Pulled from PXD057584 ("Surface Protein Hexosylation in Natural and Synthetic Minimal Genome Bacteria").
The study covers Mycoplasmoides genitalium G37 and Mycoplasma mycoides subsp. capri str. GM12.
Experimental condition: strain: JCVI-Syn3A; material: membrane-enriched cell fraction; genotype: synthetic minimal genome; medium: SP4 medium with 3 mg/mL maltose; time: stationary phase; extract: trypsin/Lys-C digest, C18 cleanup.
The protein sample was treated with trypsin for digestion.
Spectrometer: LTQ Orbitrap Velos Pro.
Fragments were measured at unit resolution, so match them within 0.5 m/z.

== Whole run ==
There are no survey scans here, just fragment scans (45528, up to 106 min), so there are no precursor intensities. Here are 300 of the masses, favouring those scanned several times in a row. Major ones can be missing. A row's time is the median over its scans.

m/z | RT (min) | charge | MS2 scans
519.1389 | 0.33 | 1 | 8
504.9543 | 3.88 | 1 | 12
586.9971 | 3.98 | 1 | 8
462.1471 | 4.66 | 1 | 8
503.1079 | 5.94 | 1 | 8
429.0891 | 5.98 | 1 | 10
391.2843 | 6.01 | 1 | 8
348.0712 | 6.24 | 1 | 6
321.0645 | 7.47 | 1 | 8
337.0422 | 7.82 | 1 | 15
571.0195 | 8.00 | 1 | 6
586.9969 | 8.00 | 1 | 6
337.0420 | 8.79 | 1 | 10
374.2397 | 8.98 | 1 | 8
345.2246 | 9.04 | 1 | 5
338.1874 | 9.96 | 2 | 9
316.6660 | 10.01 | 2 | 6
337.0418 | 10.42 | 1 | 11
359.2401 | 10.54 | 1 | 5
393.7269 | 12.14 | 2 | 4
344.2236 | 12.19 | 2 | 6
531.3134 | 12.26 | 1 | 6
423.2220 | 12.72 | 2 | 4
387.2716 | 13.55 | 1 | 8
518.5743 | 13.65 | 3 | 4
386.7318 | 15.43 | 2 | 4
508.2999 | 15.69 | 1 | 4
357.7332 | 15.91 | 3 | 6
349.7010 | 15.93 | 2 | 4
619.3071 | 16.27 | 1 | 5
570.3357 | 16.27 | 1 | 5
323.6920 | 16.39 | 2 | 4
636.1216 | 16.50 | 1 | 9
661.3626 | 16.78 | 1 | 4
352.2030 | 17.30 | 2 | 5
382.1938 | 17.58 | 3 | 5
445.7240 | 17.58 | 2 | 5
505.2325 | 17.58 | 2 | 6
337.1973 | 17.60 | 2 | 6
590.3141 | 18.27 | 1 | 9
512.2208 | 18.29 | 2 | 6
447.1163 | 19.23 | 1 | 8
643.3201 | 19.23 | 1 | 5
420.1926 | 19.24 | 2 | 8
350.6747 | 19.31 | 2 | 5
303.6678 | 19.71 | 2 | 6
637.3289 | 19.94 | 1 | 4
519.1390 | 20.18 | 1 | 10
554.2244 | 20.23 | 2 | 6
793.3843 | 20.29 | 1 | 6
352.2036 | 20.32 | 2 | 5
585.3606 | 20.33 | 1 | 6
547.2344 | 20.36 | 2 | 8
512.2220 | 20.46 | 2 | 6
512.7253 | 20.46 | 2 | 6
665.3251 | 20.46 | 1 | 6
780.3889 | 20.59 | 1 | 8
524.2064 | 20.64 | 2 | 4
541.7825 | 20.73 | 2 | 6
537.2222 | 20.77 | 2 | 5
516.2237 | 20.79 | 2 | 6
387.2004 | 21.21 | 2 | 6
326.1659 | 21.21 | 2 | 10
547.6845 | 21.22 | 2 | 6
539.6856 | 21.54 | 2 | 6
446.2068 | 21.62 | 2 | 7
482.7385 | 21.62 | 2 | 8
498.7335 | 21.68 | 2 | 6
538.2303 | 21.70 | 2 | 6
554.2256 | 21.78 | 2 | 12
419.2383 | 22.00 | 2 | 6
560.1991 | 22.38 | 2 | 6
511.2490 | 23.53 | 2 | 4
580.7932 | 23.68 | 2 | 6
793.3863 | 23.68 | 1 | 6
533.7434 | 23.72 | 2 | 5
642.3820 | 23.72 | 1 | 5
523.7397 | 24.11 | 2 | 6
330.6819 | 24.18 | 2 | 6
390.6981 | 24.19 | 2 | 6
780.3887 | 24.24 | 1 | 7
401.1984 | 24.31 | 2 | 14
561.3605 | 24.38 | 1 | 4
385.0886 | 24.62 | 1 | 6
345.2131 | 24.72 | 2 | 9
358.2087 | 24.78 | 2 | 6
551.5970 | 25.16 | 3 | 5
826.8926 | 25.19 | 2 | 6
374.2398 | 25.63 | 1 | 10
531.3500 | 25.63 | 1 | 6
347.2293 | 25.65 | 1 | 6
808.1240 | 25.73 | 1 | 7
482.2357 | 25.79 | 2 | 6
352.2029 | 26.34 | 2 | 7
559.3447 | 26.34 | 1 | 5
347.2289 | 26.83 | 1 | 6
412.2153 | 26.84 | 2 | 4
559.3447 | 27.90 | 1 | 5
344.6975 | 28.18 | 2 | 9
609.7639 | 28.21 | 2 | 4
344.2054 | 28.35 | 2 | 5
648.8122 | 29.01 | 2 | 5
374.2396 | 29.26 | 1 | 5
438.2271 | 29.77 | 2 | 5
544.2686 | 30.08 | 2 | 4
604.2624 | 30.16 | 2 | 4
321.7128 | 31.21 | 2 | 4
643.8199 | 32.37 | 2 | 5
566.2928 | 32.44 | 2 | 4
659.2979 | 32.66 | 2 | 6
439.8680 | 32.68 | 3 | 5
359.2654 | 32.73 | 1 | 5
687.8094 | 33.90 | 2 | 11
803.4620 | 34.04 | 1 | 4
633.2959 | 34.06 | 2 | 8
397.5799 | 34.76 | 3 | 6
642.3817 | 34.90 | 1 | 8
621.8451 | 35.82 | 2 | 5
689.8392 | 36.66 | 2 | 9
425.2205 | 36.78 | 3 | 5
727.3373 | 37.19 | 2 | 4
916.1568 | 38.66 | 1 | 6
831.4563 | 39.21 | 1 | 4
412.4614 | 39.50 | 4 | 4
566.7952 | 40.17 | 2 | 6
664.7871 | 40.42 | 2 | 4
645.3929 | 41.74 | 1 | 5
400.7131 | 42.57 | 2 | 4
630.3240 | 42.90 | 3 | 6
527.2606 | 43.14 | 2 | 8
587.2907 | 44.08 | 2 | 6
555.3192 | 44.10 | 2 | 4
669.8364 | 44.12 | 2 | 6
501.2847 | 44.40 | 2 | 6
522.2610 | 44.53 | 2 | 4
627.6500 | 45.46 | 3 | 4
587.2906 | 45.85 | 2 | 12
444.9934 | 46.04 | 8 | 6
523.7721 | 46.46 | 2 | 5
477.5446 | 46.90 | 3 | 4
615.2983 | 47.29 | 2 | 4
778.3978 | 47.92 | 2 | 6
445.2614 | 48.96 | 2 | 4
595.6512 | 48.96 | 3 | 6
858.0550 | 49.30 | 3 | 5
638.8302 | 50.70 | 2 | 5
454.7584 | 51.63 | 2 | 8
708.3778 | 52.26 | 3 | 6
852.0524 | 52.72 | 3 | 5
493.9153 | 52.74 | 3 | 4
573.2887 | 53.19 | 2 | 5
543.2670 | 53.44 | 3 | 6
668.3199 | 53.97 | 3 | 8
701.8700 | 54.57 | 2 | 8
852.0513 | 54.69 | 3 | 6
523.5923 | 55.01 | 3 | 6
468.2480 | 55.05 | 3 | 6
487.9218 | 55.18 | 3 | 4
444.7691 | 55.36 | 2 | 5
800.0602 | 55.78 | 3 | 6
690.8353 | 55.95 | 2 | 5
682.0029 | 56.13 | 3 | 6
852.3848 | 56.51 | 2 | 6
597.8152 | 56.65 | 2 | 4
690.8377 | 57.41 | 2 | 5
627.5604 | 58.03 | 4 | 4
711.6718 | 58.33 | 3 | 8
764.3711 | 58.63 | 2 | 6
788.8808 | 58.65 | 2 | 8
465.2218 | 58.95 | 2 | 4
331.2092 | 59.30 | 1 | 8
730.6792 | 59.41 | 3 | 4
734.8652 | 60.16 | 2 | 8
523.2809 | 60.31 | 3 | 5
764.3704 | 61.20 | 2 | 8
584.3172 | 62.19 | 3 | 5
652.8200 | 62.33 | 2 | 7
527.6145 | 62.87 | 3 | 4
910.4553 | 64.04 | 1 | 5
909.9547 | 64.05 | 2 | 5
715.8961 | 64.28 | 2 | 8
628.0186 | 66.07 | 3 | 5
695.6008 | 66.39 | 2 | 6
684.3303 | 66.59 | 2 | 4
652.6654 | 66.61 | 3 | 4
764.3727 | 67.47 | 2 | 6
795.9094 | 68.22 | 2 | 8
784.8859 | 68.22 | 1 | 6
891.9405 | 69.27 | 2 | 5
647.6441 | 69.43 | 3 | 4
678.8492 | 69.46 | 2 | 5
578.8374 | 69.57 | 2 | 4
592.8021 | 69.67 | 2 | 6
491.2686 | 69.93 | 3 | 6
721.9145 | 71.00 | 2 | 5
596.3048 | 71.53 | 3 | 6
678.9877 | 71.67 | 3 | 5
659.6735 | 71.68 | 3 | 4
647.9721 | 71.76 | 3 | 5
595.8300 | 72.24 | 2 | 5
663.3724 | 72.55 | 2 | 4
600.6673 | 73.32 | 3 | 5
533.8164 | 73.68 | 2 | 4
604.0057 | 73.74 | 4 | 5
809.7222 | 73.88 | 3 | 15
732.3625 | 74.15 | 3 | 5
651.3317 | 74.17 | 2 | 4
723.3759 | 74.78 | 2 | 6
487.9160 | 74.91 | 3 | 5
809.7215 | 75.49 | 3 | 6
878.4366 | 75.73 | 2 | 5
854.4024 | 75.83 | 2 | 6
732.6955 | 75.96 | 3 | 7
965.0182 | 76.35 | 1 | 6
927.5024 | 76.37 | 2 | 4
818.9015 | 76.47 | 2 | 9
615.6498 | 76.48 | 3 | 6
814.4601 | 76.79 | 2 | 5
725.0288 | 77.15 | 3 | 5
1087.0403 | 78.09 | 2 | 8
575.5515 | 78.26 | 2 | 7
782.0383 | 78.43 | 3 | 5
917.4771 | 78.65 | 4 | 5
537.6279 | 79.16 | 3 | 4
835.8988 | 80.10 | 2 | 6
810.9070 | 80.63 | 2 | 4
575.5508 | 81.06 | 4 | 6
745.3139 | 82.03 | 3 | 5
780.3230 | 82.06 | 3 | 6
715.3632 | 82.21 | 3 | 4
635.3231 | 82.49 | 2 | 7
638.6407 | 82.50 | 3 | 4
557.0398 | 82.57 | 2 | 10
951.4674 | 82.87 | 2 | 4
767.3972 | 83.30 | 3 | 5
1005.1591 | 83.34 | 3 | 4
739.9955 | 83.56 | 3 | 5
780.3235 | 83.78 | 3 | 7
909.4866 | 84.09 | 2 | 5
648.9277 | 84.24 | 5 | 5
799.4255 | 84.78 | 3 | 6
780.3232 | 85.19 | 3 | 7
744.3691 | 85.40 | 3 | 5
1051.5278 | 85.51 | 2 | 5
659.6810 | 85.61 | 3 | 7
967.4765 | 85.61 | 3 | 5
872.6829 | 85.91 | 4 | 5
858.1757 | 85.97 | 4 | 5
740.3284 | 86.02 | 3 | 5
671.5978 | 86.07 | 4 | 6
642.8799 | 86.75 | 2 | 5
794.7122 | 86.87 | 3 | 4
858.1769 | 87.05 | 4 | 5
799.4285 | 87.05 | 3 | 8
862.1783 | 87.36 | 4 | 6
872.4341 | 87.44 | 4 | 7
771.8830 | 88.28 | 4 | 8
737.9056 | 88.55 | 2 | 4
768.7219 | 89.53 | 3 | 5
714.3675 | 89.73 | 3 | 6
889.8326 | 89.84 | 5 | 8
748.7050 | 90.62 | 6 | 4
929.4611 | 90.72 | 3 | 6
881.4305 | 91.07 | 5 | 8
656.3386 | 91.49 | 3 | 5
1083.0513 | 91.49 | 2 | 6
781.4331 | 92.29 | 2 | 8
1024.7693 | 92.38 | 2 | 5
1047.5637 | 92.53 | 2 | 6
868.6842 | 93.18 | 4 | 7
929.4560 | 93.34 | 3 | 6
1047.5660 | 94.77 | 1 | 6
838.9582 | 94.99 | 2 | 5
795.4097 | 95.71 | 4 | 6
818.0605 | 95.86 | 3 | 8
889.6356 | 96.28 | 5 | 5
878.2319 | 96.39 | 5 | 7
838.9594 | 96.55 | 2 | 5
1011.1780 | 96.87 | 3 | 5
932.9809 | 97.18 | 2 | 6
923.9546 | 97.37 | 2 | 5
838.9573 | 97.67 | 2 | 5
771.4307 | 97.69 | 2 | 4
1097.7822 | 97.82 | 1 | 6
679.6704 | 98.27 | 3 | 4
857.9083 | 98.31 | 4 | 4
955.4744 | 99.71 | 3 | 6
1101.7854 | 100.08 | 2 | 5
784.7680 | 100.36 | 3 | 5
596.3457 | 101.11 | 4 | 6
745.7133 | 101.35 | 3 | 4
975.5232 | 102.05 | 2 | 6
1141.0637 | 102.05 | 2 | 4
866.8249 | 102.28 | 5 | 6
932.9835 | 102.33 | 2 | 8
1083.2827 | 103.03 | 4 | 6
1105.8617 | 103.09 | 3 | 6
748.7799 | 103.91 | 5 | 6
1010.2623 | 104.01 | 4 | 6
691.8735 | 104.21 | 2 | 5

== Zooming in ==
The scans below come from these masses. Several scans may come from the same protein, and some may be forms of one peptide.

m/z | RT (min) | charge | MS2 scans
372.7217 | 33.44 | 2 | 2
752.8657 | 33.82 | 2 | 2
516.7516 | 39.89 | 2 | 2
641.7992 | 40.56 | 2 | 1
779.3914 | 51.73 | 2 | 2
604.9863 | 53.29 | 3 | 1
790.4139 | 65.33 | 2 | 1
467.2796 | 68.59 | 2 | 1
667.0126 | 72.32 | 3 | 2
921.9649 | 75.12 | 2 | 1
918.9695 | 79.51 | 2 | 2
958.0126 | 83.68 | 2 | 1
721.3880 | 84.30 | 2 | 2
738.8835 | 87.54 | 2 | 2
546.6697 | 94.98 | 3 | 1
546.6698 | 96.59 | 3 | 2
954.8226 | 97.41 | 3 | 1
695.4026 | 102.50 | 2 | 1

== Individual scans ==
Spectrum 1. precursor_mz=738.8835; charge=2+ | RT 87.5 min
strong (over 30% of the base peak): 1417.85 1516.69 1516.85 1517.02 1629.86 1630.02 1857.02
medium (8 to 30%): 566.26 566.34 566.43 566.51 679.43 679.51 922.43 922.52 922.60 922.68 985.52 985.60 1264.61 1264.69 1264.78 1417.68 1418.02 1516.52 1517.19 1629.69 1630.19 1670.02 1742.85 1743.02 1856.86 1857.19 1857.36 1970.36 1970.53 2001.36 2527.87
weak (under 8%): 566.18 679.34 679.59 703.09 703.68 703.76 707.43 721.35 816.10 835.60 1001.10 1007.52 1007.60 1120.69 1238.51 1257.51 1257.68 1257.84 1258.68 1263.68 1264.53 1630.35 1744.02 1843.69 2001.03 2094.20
Matches:
1) IVDNIDDLDLGFK - 60%
Assigned peaks: 922.60 [y8]; 566.34 [y10-H2O++]; 1264.69 [y11]; 985.60 [a9]

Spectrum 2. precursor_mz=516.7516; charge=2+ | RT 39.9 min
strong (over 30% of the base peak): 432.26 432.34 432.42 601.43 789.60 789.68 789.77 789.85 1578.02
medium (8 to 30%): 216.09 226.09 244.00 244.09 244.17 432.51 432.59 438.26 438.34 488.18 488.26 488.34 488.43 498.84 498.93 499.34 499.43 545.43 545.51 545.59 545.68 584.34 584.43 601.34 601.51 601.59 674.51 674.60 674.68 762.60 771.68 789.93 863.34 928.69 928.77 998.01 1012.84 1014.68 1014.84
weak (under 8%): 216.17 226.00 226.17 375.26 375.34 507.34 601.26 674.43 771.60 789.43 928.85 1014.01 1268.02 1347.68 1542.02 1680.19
Matches:
1) NEDEIGSIR - 90%
Assigned peaks: 789.68 [y7]; 432.34 [y4]; 601.43 [b5]; 545.59 [y5]; 488.34 [b4]; 244.09 [b2]; 674.60 [y6]; 226.09 [b2-H2O]; 584.43 [b5-NH3]; 216.09 [a2]; 771.60 [y7-H2O]; 375.26 [y3]

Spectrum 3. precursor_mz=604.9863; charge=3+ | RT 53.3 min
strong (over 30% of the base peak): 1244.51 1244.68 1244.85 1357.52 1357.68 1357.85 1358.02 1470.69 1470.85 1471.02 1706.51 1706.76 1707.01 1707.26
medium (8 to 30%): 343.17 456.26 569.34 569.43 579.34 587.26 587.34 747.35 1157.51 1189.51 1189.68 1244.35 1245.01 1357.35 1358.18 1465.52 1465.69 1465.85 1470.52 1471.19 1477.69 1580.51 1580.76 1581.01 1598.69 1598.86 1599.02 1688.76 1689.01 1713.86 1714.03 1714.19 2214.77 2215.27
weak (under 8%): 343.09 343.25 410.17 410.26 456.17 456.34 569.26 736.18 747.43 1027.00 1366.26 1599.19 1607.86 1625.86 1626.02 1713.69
Matches:
1) VDQIISNSPELADQKR - 35%
Assigned peaks: 1357.85 [y12]; 1470.85 [y13]; 1244.68 [y11]; 1599.02 [y14]; 1714.03 [y15]; 1157.51 [y10]; 579.34 [y10++]; 569.34 [b5]; 343.17 [b3]; 456.26 [b4]; 747.35 [b14-H2O++ or b14-NH3++]; 736.18 [y13++]

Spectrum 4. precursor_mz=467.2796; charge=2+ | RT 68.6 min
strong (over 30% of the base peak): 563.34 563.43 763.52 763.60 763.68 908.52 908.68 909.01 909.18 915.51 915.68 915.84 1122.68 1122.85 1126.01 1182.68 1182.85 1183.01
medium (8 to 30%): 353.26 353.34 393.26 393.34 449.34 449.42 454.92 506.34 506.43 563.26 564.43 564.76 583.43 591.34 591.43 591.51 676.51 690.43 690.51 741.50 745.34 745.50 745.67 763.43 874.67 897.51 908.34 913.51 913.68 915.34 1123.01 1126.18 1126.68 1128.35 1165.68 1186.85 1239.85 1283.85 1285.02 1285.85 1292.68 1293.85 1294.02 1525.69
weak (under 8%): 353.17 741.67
Matches:
1) VASLGLAFR - 90%
Assigned peaks: 763.52 [y7]; 563.43 [y5]; 745.50 [y7-H2O]; 353.26 [b4-H2O]; 393.26 [y3]; 506.43 [y4]; 676.51 [y6]; 564.43 [y5 iso1]; 741.50 [b8-H2O]

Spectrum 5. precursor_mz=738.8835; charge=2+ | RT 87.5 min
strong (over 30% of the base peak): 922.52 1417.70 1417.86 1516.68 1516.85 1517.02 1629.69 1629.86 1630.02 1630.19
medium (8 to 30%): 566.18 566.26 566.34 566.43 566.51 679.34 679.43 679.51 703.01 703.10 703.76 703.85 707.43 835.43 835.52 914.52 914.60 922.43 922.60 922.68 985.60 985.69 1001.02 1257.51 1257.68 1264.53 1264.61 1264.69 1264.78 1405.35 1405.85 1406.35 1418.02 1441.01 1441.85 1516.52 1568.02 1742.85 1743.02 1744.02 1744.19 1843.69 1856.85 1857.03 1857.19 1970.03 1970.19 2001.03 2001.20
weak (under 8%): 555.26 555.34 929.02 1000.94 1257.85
Matches:
1) IVDNIDDLDLGFK - 60%
Assigned peaks: 922.52 [y8]; 1264.61 [y11]; 566.51 [y10-H2O++]; 555.34 [b5]

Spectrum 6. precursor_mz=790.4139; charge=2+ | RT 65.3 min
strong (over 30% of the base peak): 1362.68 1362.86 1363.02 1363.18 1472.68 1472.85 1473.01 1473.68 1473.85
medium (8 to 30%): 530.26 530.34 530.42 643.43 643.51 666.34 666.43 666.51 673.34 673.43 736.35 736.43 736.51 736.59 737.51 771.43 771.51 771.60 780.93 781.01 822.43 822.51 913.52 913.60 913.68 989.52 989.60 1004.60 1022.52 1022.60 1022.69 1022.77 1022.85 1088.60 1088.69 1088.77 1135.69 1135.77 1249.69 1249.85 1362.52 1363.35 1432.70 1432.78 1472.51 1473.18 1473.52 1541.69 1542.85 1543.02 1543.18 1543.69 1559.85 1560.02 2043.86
Matches:
1) TDLNISLRPYGSDK picked at isotope +1 - 85%
Assigned peaks: 1362.86 [y12]; 1022.69 [y9]; 1249.69 [y11]; 913.60 [b8]; 666.43 [y6]; 1432.70 [b13]; 822.51 [y7]; 1004.60 [y9-H2O]; 780.93 [p-H2O++]; 1135.69 [y10]

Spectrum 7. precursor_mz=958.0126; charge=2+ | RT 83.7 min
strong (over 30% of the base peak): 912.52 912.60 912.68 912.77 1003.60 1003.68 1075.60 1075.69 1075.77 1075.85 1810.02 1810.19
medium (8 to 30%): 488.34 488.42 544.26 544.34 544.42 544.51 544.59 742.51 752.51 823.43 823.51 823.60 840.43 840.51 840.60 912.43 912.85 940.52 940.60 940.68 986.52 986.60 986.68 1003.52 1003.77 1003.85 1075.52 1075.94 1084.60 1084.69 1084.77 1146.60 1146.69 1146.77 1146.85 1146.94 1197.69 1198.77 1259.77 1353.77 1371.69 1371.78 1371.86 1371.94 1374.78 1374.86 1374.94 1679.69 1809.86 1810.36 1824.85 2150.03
Matches:
1) LANEIDLAYPGTLPSVNK - 90%
Assigned peaks: 912.60 [y9]; 1075.69 [y10]; 1003.68 [b9]; 1146.77 [y11]; 544.42 [y5]; 1371.78 [b13]; 840.51 [b8]; 823.51 [b8-NH3]; 986.60 [b9-NH3]; 1374.86 [y13]; 1259.77 [y12]; 752.51 [b7-NH3]; 1353.77 [b13-H2O]

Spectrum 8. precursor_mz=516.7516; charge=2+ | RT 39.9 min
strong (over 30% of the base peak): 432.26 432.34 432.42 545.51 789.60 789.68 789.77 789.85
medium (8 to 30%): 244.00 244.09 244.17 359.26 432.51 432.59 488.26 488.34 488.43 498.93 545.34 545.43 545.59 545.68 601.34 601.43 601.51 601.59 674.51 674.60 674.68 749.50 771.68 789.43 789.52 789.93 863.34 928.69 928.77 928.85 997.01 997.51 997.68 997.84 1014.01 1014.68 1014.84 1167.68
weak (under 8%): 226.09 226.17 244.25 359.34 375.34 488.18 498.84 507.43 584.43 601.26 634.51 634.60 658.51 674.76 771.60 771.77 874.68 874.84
The same precursor as scan 2 and at about the same time. Shared peaks include that scan's b2, b4, b5, y3, y4, y5, y6 and y7.
Matches:
1) NEDEIGSIR - 90%
Assigned peaks: 789.68 [y7]; 432.34 [y4]; 545.51 [y5]; 601.43 [b5]; 488.34 [b4]; 674.60 [y6]; 244.09 [b2]; 359.26 [b3]; 226.09 [b2-H2O]; 584.43 [b5-NH3]; 375.34 [y3]; 771.77 [y7-H2O]; 658.51 [b6]

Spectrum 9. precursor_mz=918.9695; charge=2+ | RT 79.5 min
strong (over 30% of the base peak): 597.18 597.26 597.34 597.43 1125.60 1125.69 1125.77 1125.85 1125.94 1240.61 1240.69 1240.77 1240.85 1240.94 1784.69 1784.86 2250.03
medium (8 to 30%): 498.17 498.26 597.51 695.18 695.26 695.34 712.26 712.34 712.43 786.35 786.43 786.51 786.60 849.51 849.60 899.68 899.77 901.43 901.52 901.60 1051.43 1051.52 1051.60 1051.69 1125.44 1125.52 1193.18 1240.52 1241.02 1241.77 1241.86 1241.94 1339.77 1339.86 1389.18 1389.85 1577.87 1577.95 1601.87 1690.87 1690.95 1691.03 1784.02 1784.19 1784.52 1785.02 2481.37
Matches:
1) (pyro)-QTNGNVDPEIANEIVIK - 90%
Assigned peaks: 1125.77 [y10]; 1240.77 [y11]; 597.34 [b6]; 786.51 [y7]; 1690.95 [b16]; 695.34 [b7-NH3]; 712.34 [b7]; 1051.52 [b10]; 899.68 [y8]; 498.17 [b5]; 1577.95 [b15]; 1339.86 [y12]

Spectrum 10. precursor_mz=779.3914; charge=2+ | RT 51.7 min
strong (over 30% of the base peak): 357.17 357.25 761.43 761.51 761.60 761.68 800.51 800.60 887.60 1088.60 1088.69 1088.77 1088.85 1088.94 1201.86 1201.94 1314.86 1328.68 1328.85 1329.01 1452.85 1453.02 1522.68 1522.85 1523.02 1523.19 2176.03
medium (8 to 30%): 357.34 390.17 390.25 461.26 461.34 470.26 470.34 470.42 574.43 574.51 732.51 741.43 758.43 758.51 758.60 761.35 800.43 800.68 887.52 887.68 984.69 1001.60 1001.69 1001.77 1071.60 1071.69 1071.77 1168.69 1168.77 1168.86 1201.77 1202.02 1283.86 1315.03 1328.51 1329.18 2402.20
Matches:
1) DQIISNSPELADQK - 90%
Assigned peaks: 1088.77 [y10]; 1201.86 [y11]; 800.60 [y7]; 887.60 [y8]; 357.25 [b3]; 1314.86 [y12]; 1001.69 [y9]; 758.51 [b7]; 1168.77 [b11]; 470.34 [b4]; 1071.69 [y10-NH3]; 461.26 [y4]; 390.25 [y3]; 741.43 [b7-NH3]; 574.43 [y5]; 1283.86 [b12]; 984.69 [b9]

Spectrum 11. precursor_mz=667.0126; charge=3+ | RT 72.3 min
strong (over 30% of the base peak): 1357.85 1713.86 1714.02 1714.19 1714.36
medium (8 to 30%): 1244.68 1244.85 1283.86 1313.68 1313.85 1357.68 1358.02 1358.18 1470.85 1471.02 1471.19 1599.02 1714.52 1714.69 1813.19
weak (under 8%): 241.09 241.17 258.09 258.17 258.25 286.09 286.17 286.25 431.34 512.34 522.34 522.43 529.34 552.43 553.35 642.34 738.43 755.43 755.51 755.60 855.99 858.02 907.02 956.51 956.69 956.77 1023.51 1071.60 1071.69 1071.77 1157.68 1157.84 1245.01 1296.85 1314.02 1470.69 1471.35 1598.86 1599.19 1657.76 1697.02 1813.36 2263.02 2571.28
Matches:
1) WVDQIISNSPELADQKR - 99%
Assigned peaks: 1714.19 [y15]; 1357.85 [y12]; 1471.02 [y13]; 1244.85 [y11]; 1813.19 [y16]; 1599.02 [y14]; 642.34 [b5]; 1157.68 [y10]; 907.02 [y16++]; 1697.02 [b15]; 258.17 [a2]; 286.17 [b2]; 755.43 [b6]; 529.34 [b4]; 431.34 [y3]

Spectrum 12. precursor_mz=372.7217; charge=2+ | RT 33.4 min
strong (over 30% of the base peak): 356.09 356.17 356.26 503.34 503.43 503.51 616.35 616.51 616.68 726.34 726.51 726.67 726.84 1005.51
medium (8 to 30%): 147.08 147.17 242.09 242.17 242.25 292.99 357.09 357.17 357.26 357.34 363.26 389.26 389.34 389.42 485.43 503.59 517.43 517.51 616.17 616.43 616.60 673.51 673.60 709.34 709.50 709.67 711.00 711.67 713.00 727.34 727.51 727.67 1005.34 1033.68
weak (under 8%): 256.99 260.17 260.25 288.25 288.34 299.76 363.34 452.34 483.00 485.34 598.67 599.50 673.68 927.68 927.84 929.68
Matches:
1) AGINTLR - 90%
Assigned peaks: 503.43 [y4]; 616.51 [y5]; 356.17 [b4]; 242.17 [b3]; 389.34 [y3]; 673.60 [y6]; 485.43 [y4-H2O]; 288.25 [y2]; 299.76 [y5-H2O++]

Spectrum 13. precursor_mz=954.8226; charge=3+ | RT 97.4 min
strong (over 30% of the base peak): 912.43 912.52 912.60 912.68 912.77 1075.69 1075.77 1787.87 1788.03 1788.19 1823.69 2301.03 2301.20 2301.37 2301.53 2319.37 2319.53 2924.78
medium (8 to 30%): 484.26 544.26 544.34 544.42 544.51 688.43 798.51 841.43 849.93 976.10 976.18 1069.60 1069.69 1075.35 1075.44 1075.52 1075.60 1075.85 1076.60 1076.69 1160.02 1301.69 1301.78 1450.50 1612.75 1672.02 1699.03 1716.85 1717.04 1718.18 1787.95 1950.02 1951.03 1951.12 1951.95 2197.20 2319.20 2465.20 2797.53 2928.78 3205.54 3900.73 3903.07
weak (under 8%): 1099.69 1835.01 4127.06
Compared with scan 7, the neutral mass is about 947.44 Da heavier. Recurring here: that scan's y5, y9 and y10. Shifted by that mass: that scan's b8 to 1788.03 (b17 here), b13 to 2319.37 (b22 here).
Matches:
1) VSYGQTPNTLANEIDLAYPGTLPSVNK - 60%
Assigned peaks: 912.60 [y9]; 2301.20 [b22-H2O]; 1788.03 [b17]; 2319.37 [b22]; 1075.69 [y10]; 1716.85 [b16]; 544.42 [y5]; 976.18 [b18++]; 1160.02 [b22++]; 1301.78 [b25++]; 1699.03 [b16-H2O]; 798.51 [y8-NH3]; 849.93 [b16-H2O++]

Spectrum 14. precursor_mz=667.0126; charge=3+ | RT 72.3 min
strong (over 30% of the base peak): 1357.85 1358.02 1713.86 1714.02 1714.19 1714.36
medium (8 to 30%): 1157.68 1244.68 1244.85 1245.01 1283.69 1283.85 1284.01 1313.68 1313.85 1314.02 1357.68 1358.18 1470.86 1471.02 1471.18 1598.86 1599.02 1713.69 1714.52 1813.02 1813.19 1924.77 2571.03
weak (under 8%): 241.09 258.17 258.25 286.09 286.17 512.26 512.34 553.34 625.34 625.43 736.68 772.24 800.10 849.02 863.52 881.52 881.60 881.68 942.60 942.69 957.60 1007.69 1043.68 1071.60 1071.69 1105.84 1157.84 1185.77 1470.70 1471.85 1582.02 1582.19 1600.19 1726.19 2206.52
Same precursor as scan 11 and at about the same time. The peaks in common include that scan's b2, y10, y11, y12, y13, y14, y15 and y16.
Matches:
1) WVDQIISNSPELADQKR - 90%
Assigned peaks: 1714.19 [y15]; 1357.85 [y12]; 1244.85 [y11]; 1471.02 [y13]; 1599.02 [y14]; 1813.02 [y16]; 1157.68 [y10]; 625.43 [b5-NH3]; 1582.02 [y14-NH3]; 1600.19 [y14 iso1]; 800.10 [y14++]; 258.17 [a2]; 286.17 [b2]; 512.34 [b4-NH3]

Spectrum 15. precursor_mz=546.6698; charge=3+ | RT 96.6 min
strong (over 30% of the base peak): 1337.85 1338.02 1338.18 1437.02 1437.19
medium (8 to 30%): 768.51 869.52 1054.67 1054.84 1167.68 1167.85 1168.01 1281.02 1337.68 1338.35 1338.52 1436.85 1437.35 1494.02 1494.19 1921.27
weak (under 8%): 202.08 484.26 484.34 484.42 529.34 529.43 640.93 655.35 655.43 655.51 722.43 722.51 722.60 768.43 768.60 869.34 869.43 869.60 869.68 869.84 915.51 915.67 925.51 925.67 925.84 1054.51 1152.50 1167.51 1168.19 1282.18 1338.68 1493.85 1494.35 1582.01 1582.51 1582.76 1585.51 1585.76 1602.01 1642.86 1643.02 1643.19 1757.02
Matches:
1) (cam)-SGVGLIEIVTKPVLR - 70%
Assigned peaks: 1338.02 [y12]; 1437.02 [y13]; 1167.85 [y10]; 1494.19 [y14]; 1281.02 [y11]; 1054.84 [y9]; 484.34 [y4]; 1282.18 [y11 iso1]; 202.08 [b2]

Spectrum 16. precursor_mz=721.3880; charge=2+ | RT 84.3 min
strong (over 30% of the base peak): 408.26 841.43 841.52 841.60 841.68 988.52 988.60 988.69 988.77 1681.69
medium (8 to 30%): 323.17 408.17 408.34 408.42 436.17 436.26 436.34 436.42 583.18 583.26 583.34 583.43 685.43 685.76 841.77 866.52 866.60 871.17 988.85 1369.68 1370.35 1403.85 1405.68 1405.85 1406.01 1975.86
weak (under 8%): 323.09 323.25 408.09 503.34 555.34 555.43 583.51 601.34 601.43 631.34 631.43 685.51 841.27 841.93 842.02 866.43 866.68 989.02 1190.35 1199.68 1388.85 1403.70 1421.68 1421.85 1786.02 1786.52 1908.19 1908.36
Matches:
1) EPNIFPIQLDQK - 90%
Assigned peaks: 841.52 [y7]; 988.69 [y8]; 583.34 [b5-H2O]; 436.26 [b4-H2O]; 323.17 [b3-H2O]; 601.34 [b5]; 631.34 [y5]; 503.34 [y4]

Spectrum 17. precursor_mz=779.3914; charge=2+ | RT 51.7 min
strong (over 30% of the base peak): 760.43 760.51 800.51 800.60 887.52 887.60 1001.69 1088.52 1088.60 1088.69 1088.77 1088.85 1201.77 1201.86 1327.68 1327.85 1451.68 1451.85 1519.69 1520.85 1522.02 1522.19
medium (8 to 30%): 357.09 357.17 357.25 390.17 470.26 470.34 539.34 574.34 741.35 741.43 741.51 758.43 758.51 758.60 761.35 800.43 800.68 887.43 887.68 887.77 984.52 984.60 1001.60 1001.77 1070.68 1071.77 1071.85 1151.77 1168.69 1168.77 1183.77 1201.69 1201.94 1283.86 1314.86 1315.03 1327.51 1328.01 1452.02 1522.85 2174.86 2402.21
The same precursor as scan 10 and at about the same time. The peaks in common include scan 10's y3, y5, y7, y8, y9, y10, y11 and y12.
Matches:
1) DQIISNSPELADQK - 99%
Assigned peaks: 1088.69 [y10]; 1201.77 [y11]; 800.60 [y7]; 887.60 [y8]; 1001.69 [y9]; 357.17 [b3]; 1314.86 [y12]; 1168.77 [b11]; 741.43 [b7-NH3]; 984.52 [b9]; 758.51 [b7]; 1071.77 [y10-NH3]; 390.17 [y3]; 470.34 [b4]; 1283.86 [b12]; 1183.77 [y11-H2O]; 574.34 [y5]; 1151.77 [b11-NH3]; 539.34 [b5-H2O]; 1070.68 [y10-H2O]

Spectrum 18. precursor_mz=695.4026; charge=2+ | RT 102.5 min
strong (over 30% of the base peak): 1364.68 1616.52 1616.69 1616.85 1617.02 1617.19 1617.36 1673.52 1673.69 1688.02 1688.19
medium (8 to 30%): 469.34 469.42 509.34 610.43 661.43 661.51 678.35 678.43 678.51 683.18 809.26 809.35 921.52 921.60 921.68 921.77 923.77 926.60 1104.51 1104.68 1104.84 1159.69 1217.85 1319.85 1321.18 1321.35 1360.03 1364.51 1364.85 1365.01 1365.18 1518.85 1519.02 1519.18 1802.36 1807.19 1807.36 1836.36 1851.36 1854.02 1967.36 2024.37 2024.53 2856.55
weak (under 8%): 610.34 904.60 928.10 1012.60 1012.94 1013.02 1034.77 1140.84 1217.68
Matches: no confident match

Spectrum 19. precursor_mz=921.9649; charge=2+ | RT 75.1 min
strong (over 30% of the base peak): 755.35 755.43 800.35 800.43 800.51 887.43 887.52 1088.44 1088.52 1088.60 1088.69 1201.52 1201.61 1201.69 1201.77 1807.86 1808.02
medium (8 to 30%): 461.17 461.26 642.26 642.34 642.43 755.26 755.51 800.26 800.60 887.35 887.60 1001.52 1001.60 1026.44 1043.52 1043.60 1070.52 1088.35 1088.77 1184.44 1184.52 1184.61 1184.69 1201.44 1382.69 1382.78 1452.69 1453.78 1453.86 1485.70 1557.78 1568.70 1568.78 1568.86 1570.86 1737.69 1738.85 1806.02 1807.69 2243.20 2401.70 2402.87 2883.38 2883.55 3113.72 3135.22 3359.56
Against scan 11, the neutral mass is about 156.10 Da lighter. The peaks in common include that scan's b5 and b6. Moved by the same mass: that scan's y10 to 1001.60 (y9 here), y11 to 1088.52 (y10 here), y12 to 1201.69 (y11 here), y15 to 1557.78 (y14 here).
Matches:
1) WVDQIISNSPELADQK - 99%
Assigned peaks: 1088.52 [y10]; 1201.69 [y11]; 887.43 [y8]; 800.43 [y7]; 755.43 [b6]; 1568.78 [b14]; 1382.78 [b12]; 642.34 [b5]; 1043.52 [b9]; 1001.60 [y9]; 1453.86 [b13]; 1184.61 [y11-NH3]; 461.17 [y4]; 1557.78 [y14]; 1026.44 [b9-NH3]; 1070.52 [y10-H2O]

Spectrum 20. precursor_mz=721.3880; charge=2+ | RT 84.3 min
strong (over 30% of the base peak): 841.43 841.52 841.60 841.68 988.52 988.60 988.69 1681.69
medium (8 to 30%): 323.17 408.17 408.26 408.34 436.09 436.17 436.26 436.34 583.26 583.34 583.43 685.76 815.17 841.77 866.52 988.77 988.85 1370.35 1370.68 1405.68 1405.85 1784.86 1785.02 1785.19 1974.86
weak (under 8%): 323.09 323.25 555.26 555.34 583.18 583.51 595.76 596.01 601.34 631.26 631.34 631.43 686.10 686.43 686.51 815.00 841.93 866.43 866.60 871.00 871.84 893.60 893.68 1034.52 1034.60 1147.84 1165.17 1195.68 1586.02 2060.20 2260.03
The same precursor as scan 16 and at about the same time. The peaks in common include scan 16's b5, y5, y7 and y8.
Matches:
1) EPNIFPIQLDQK - 90%
Assigned peaks: 841.52 [y7]; 988.60 [y8]; 583.34 [b5-H2O]; 436.26 [b4-H2O]; 323.17 [b3-H2O]; 631.34 [y5]; 601.34 [b5]; 1034.52 [b9-H2O]

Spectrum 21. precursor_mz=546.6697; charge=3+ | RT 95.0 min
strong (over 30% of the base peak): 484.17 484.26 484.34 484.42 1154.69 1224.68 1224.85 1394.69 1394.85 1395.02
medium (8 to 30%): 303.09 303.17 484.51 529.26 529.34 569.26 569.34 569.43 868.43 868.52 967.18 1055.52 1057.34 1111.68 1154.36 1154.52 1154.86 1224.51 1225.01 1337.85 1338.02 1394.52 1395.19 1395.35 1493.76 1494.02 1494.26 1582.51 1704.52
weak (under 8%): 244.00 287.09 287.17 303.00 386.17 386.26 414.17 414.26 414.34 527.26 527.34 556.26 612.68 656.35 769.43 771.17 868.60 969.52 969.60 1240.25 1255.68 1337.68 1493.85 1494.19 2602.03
Matches:
1) SGVGLIEIVTK(cam)PVLR - 90%
Assigned peaks: 1394.85 [y12]; 484.26 [y4]; 1224.68 [y10]; 1154.69 [b11]; 1494.02 [y13]; 1337.85 [y11]; 569.26 [b11-H2O++ or b11-NH3++]; 868.52 [b9]; 1111.68 [y9]; 414.26 [b5]; 527.34 [b6]; 769.43 [b8]; 556.26 [y9++]; 656.35 [b7]; 969.60 [b10]; 612.68 [y10++]; 244.00 [b3]

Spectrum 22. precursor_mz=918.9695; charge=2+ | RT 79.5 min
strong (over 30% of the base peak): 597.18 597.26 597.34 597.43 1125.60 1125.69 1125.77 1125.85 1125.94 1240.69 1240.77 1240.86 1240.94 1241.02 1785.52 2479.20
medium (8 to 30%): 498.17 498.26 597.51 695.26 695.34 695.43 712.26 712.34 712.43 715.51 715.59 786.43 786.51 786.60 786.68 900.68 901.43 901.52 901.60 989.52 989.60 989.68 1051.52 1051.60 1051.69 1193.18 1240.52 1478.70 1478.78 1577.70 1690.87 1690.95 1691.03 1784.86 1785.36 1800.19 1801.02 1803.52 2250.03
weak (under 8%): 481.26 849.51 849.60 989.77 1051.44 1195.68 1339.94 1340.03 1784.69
Same precursor as scan 9 and at about the same time. Shared peaks include that scan's b7, b10, b15, b16, y7, y10, y11 and y12.
Matches:
1) (pyro)-QTNGNVDPEIANEIVIK - 99%
Assigned peaks: 1240.77 [y11]; 1125.77 [y10]; 597.34 [b6]; 786.51 [y7]; 695.34 [b7-NH3]; 1051.60 [b10]; 712.34 [b7]; 1478.78 [b14]; 1577.70 [b15]; 1690.95 [b16]; 715.51 [y6]; 498.26 [b5]; 481.26 [b5-NH3]; 1339.94 [y12]

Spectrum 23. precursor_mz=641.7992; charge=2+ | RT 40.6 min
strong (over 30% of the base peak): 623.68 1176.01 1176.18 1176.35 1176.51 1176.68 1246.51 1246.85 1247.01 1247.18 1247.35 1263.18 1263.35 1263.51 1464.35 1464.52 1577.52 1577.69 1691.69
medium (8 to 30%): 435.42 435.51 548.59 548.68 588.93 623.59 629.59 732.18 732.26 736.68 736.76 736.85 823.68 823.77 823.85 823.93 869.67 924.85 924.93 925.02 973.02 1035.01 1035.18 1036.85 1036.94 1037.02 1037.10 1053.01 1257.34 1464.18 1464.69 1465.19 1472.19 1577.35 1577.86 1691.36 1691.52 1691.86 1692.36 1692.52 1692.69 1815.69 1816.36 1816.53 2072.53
Matches:
1) DDQTSSTILM(ox)R - 50%
Assigned peaks: 435.42 [y3]; 823.68 [y7]

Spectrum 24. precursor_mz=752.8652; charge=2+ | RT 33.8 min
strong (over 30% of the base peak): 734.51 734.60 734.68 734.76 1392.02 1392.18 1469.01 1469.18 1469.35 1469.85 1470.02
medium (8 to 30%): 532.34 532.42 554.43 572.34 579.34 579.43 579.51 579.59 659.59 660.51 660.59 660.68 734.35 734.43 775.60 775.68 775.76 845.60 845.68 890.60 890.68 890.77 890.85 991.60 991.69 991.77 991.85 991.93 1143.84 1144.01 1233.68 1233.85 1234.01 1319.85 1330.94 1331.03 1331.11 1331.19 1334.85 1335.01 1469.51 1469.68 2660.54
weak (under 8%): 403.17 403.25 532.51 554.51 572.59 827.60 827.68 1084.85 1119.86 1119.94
Matches:
1) IGTNQTDDKELDR - 90%
Assigned peaks: 1392.02 [y12]; 1335.01 [y11]; 991.77 [y8]; 660.51 [y5]; 1234.01 [y10]; 890.77 [y7]; 775.68 [y6]; 1331.11 [b12]; 532.42 [y4]; 845.60 [b8]; 403.25 [y3]; 827.60 [b8-H2O]; 1119.86 [y9]; 1084.85 [b10-H2O]

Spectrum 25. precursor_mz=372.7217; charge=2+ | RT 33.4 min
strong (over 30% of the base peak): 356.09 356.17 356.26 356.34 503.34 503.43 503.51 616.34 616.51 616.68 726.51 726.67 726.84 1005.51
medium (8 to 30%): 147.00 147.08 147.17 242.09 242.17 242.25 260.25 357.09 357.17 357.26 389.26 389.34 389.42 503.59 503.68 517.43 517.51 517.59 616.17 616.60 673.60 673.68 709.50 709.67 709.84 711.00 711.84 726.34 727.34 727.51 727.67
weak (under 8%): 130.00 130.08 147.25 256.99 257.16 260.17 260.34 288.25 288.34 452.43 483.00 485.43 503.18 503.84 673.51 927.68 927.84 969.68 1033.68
The same precursor as scan 12 and at about the same time. Shared peaks include that scan's b3, b4, y2, y3, y4, y5 and y6.
Matches:
1) AGINTLR - 90%
Assigned peaks: 503.43 [y4]; 356.17 [b4]; 616.51 [y5]; 242.17 [b3]; 389.34 [y3]; 673.68 [y6]; 288.25 [y2]; 485.43 [y4-H2O]

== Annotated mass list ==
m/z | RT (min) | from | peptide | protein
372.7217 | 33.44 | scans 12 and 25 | AGINTLR | rpoA
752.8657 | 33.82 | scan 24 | IGTNQTDDKELDR | rpoA
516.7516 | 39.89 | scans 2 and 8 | NEDEIGSIR | rpoA
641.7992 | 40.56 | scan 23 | DDQTSSTILM(ox)R (only a guess) | gatB, if the peptide is right
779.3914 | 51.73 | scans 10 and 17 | DQIISNSPELADQK | gatB
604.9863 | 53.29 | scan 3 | VDQIISNSPELADQKR (only a guess) | gatB, if the peptide is right
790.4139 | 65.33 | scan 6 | TDLNISLRPYGSDK picked at isotope +1 | gatB
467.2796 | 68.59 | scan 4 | VASLGLAFR | rpoA
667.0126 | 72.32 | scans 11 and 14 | WVDQIISNSPELADQKR | gatB
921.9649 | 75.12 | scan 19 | WVDQIISNSPELADQK | gatB
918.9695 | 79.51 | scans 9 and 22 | (pyro)-QTNGNVDPEIANEIVIK | gatB
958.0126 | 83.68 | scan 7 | LANEIDLAYPGTLPSVNK | gatB
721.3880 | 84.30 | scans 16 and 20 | EPNIFPIQLDQK | gatB
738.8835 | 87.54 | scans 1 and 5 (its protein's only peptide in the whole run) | IVDNIDDLDLGFK (uncertain) | DUF2779 domain-containing protein (A0AAE2EIF5), if the peptide is right (rests on one peptide)
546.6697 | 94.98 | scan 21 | SGVGLIEIVTK(cam)PVLR | gatB
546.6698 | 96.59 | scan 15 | (cam)-SGVGLIEIVTKPVLR (uncertain) | gatB, if the peptide is right
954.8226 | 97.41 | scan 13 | VSYGQTPNTLANEIDLAYPGTLPSVNK (uncertain) | gatB, if the peptide is right
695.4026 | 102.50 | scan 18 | unassigned | -

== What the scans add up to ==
- Scans 2, 4, 8, 12, 24 and 25: 4 peptides of DNA-directed RNA polymerase subunit alpha (rpoA, Q6MSP9, Mycoplasma mycoides). These scans cover residues 243-255, 273-279, 285-293 and 307-315 of its 317 residues.
- Scans 6, 7, 9, 10, 11, 14, 16, 17, 19, 20, 21 and 22: 8 peptides of Aspartyl/glutamyl-tRNA(Asn/Gln) amidotransferase subunit B (gatB, P61345, Mycoplasma mycoides). These scans cover residues 37-54, 146-160, 193-206, 274-302 and 457-473 of its 479 residues. Scans 3, 13, 15 and 23 may belong here too.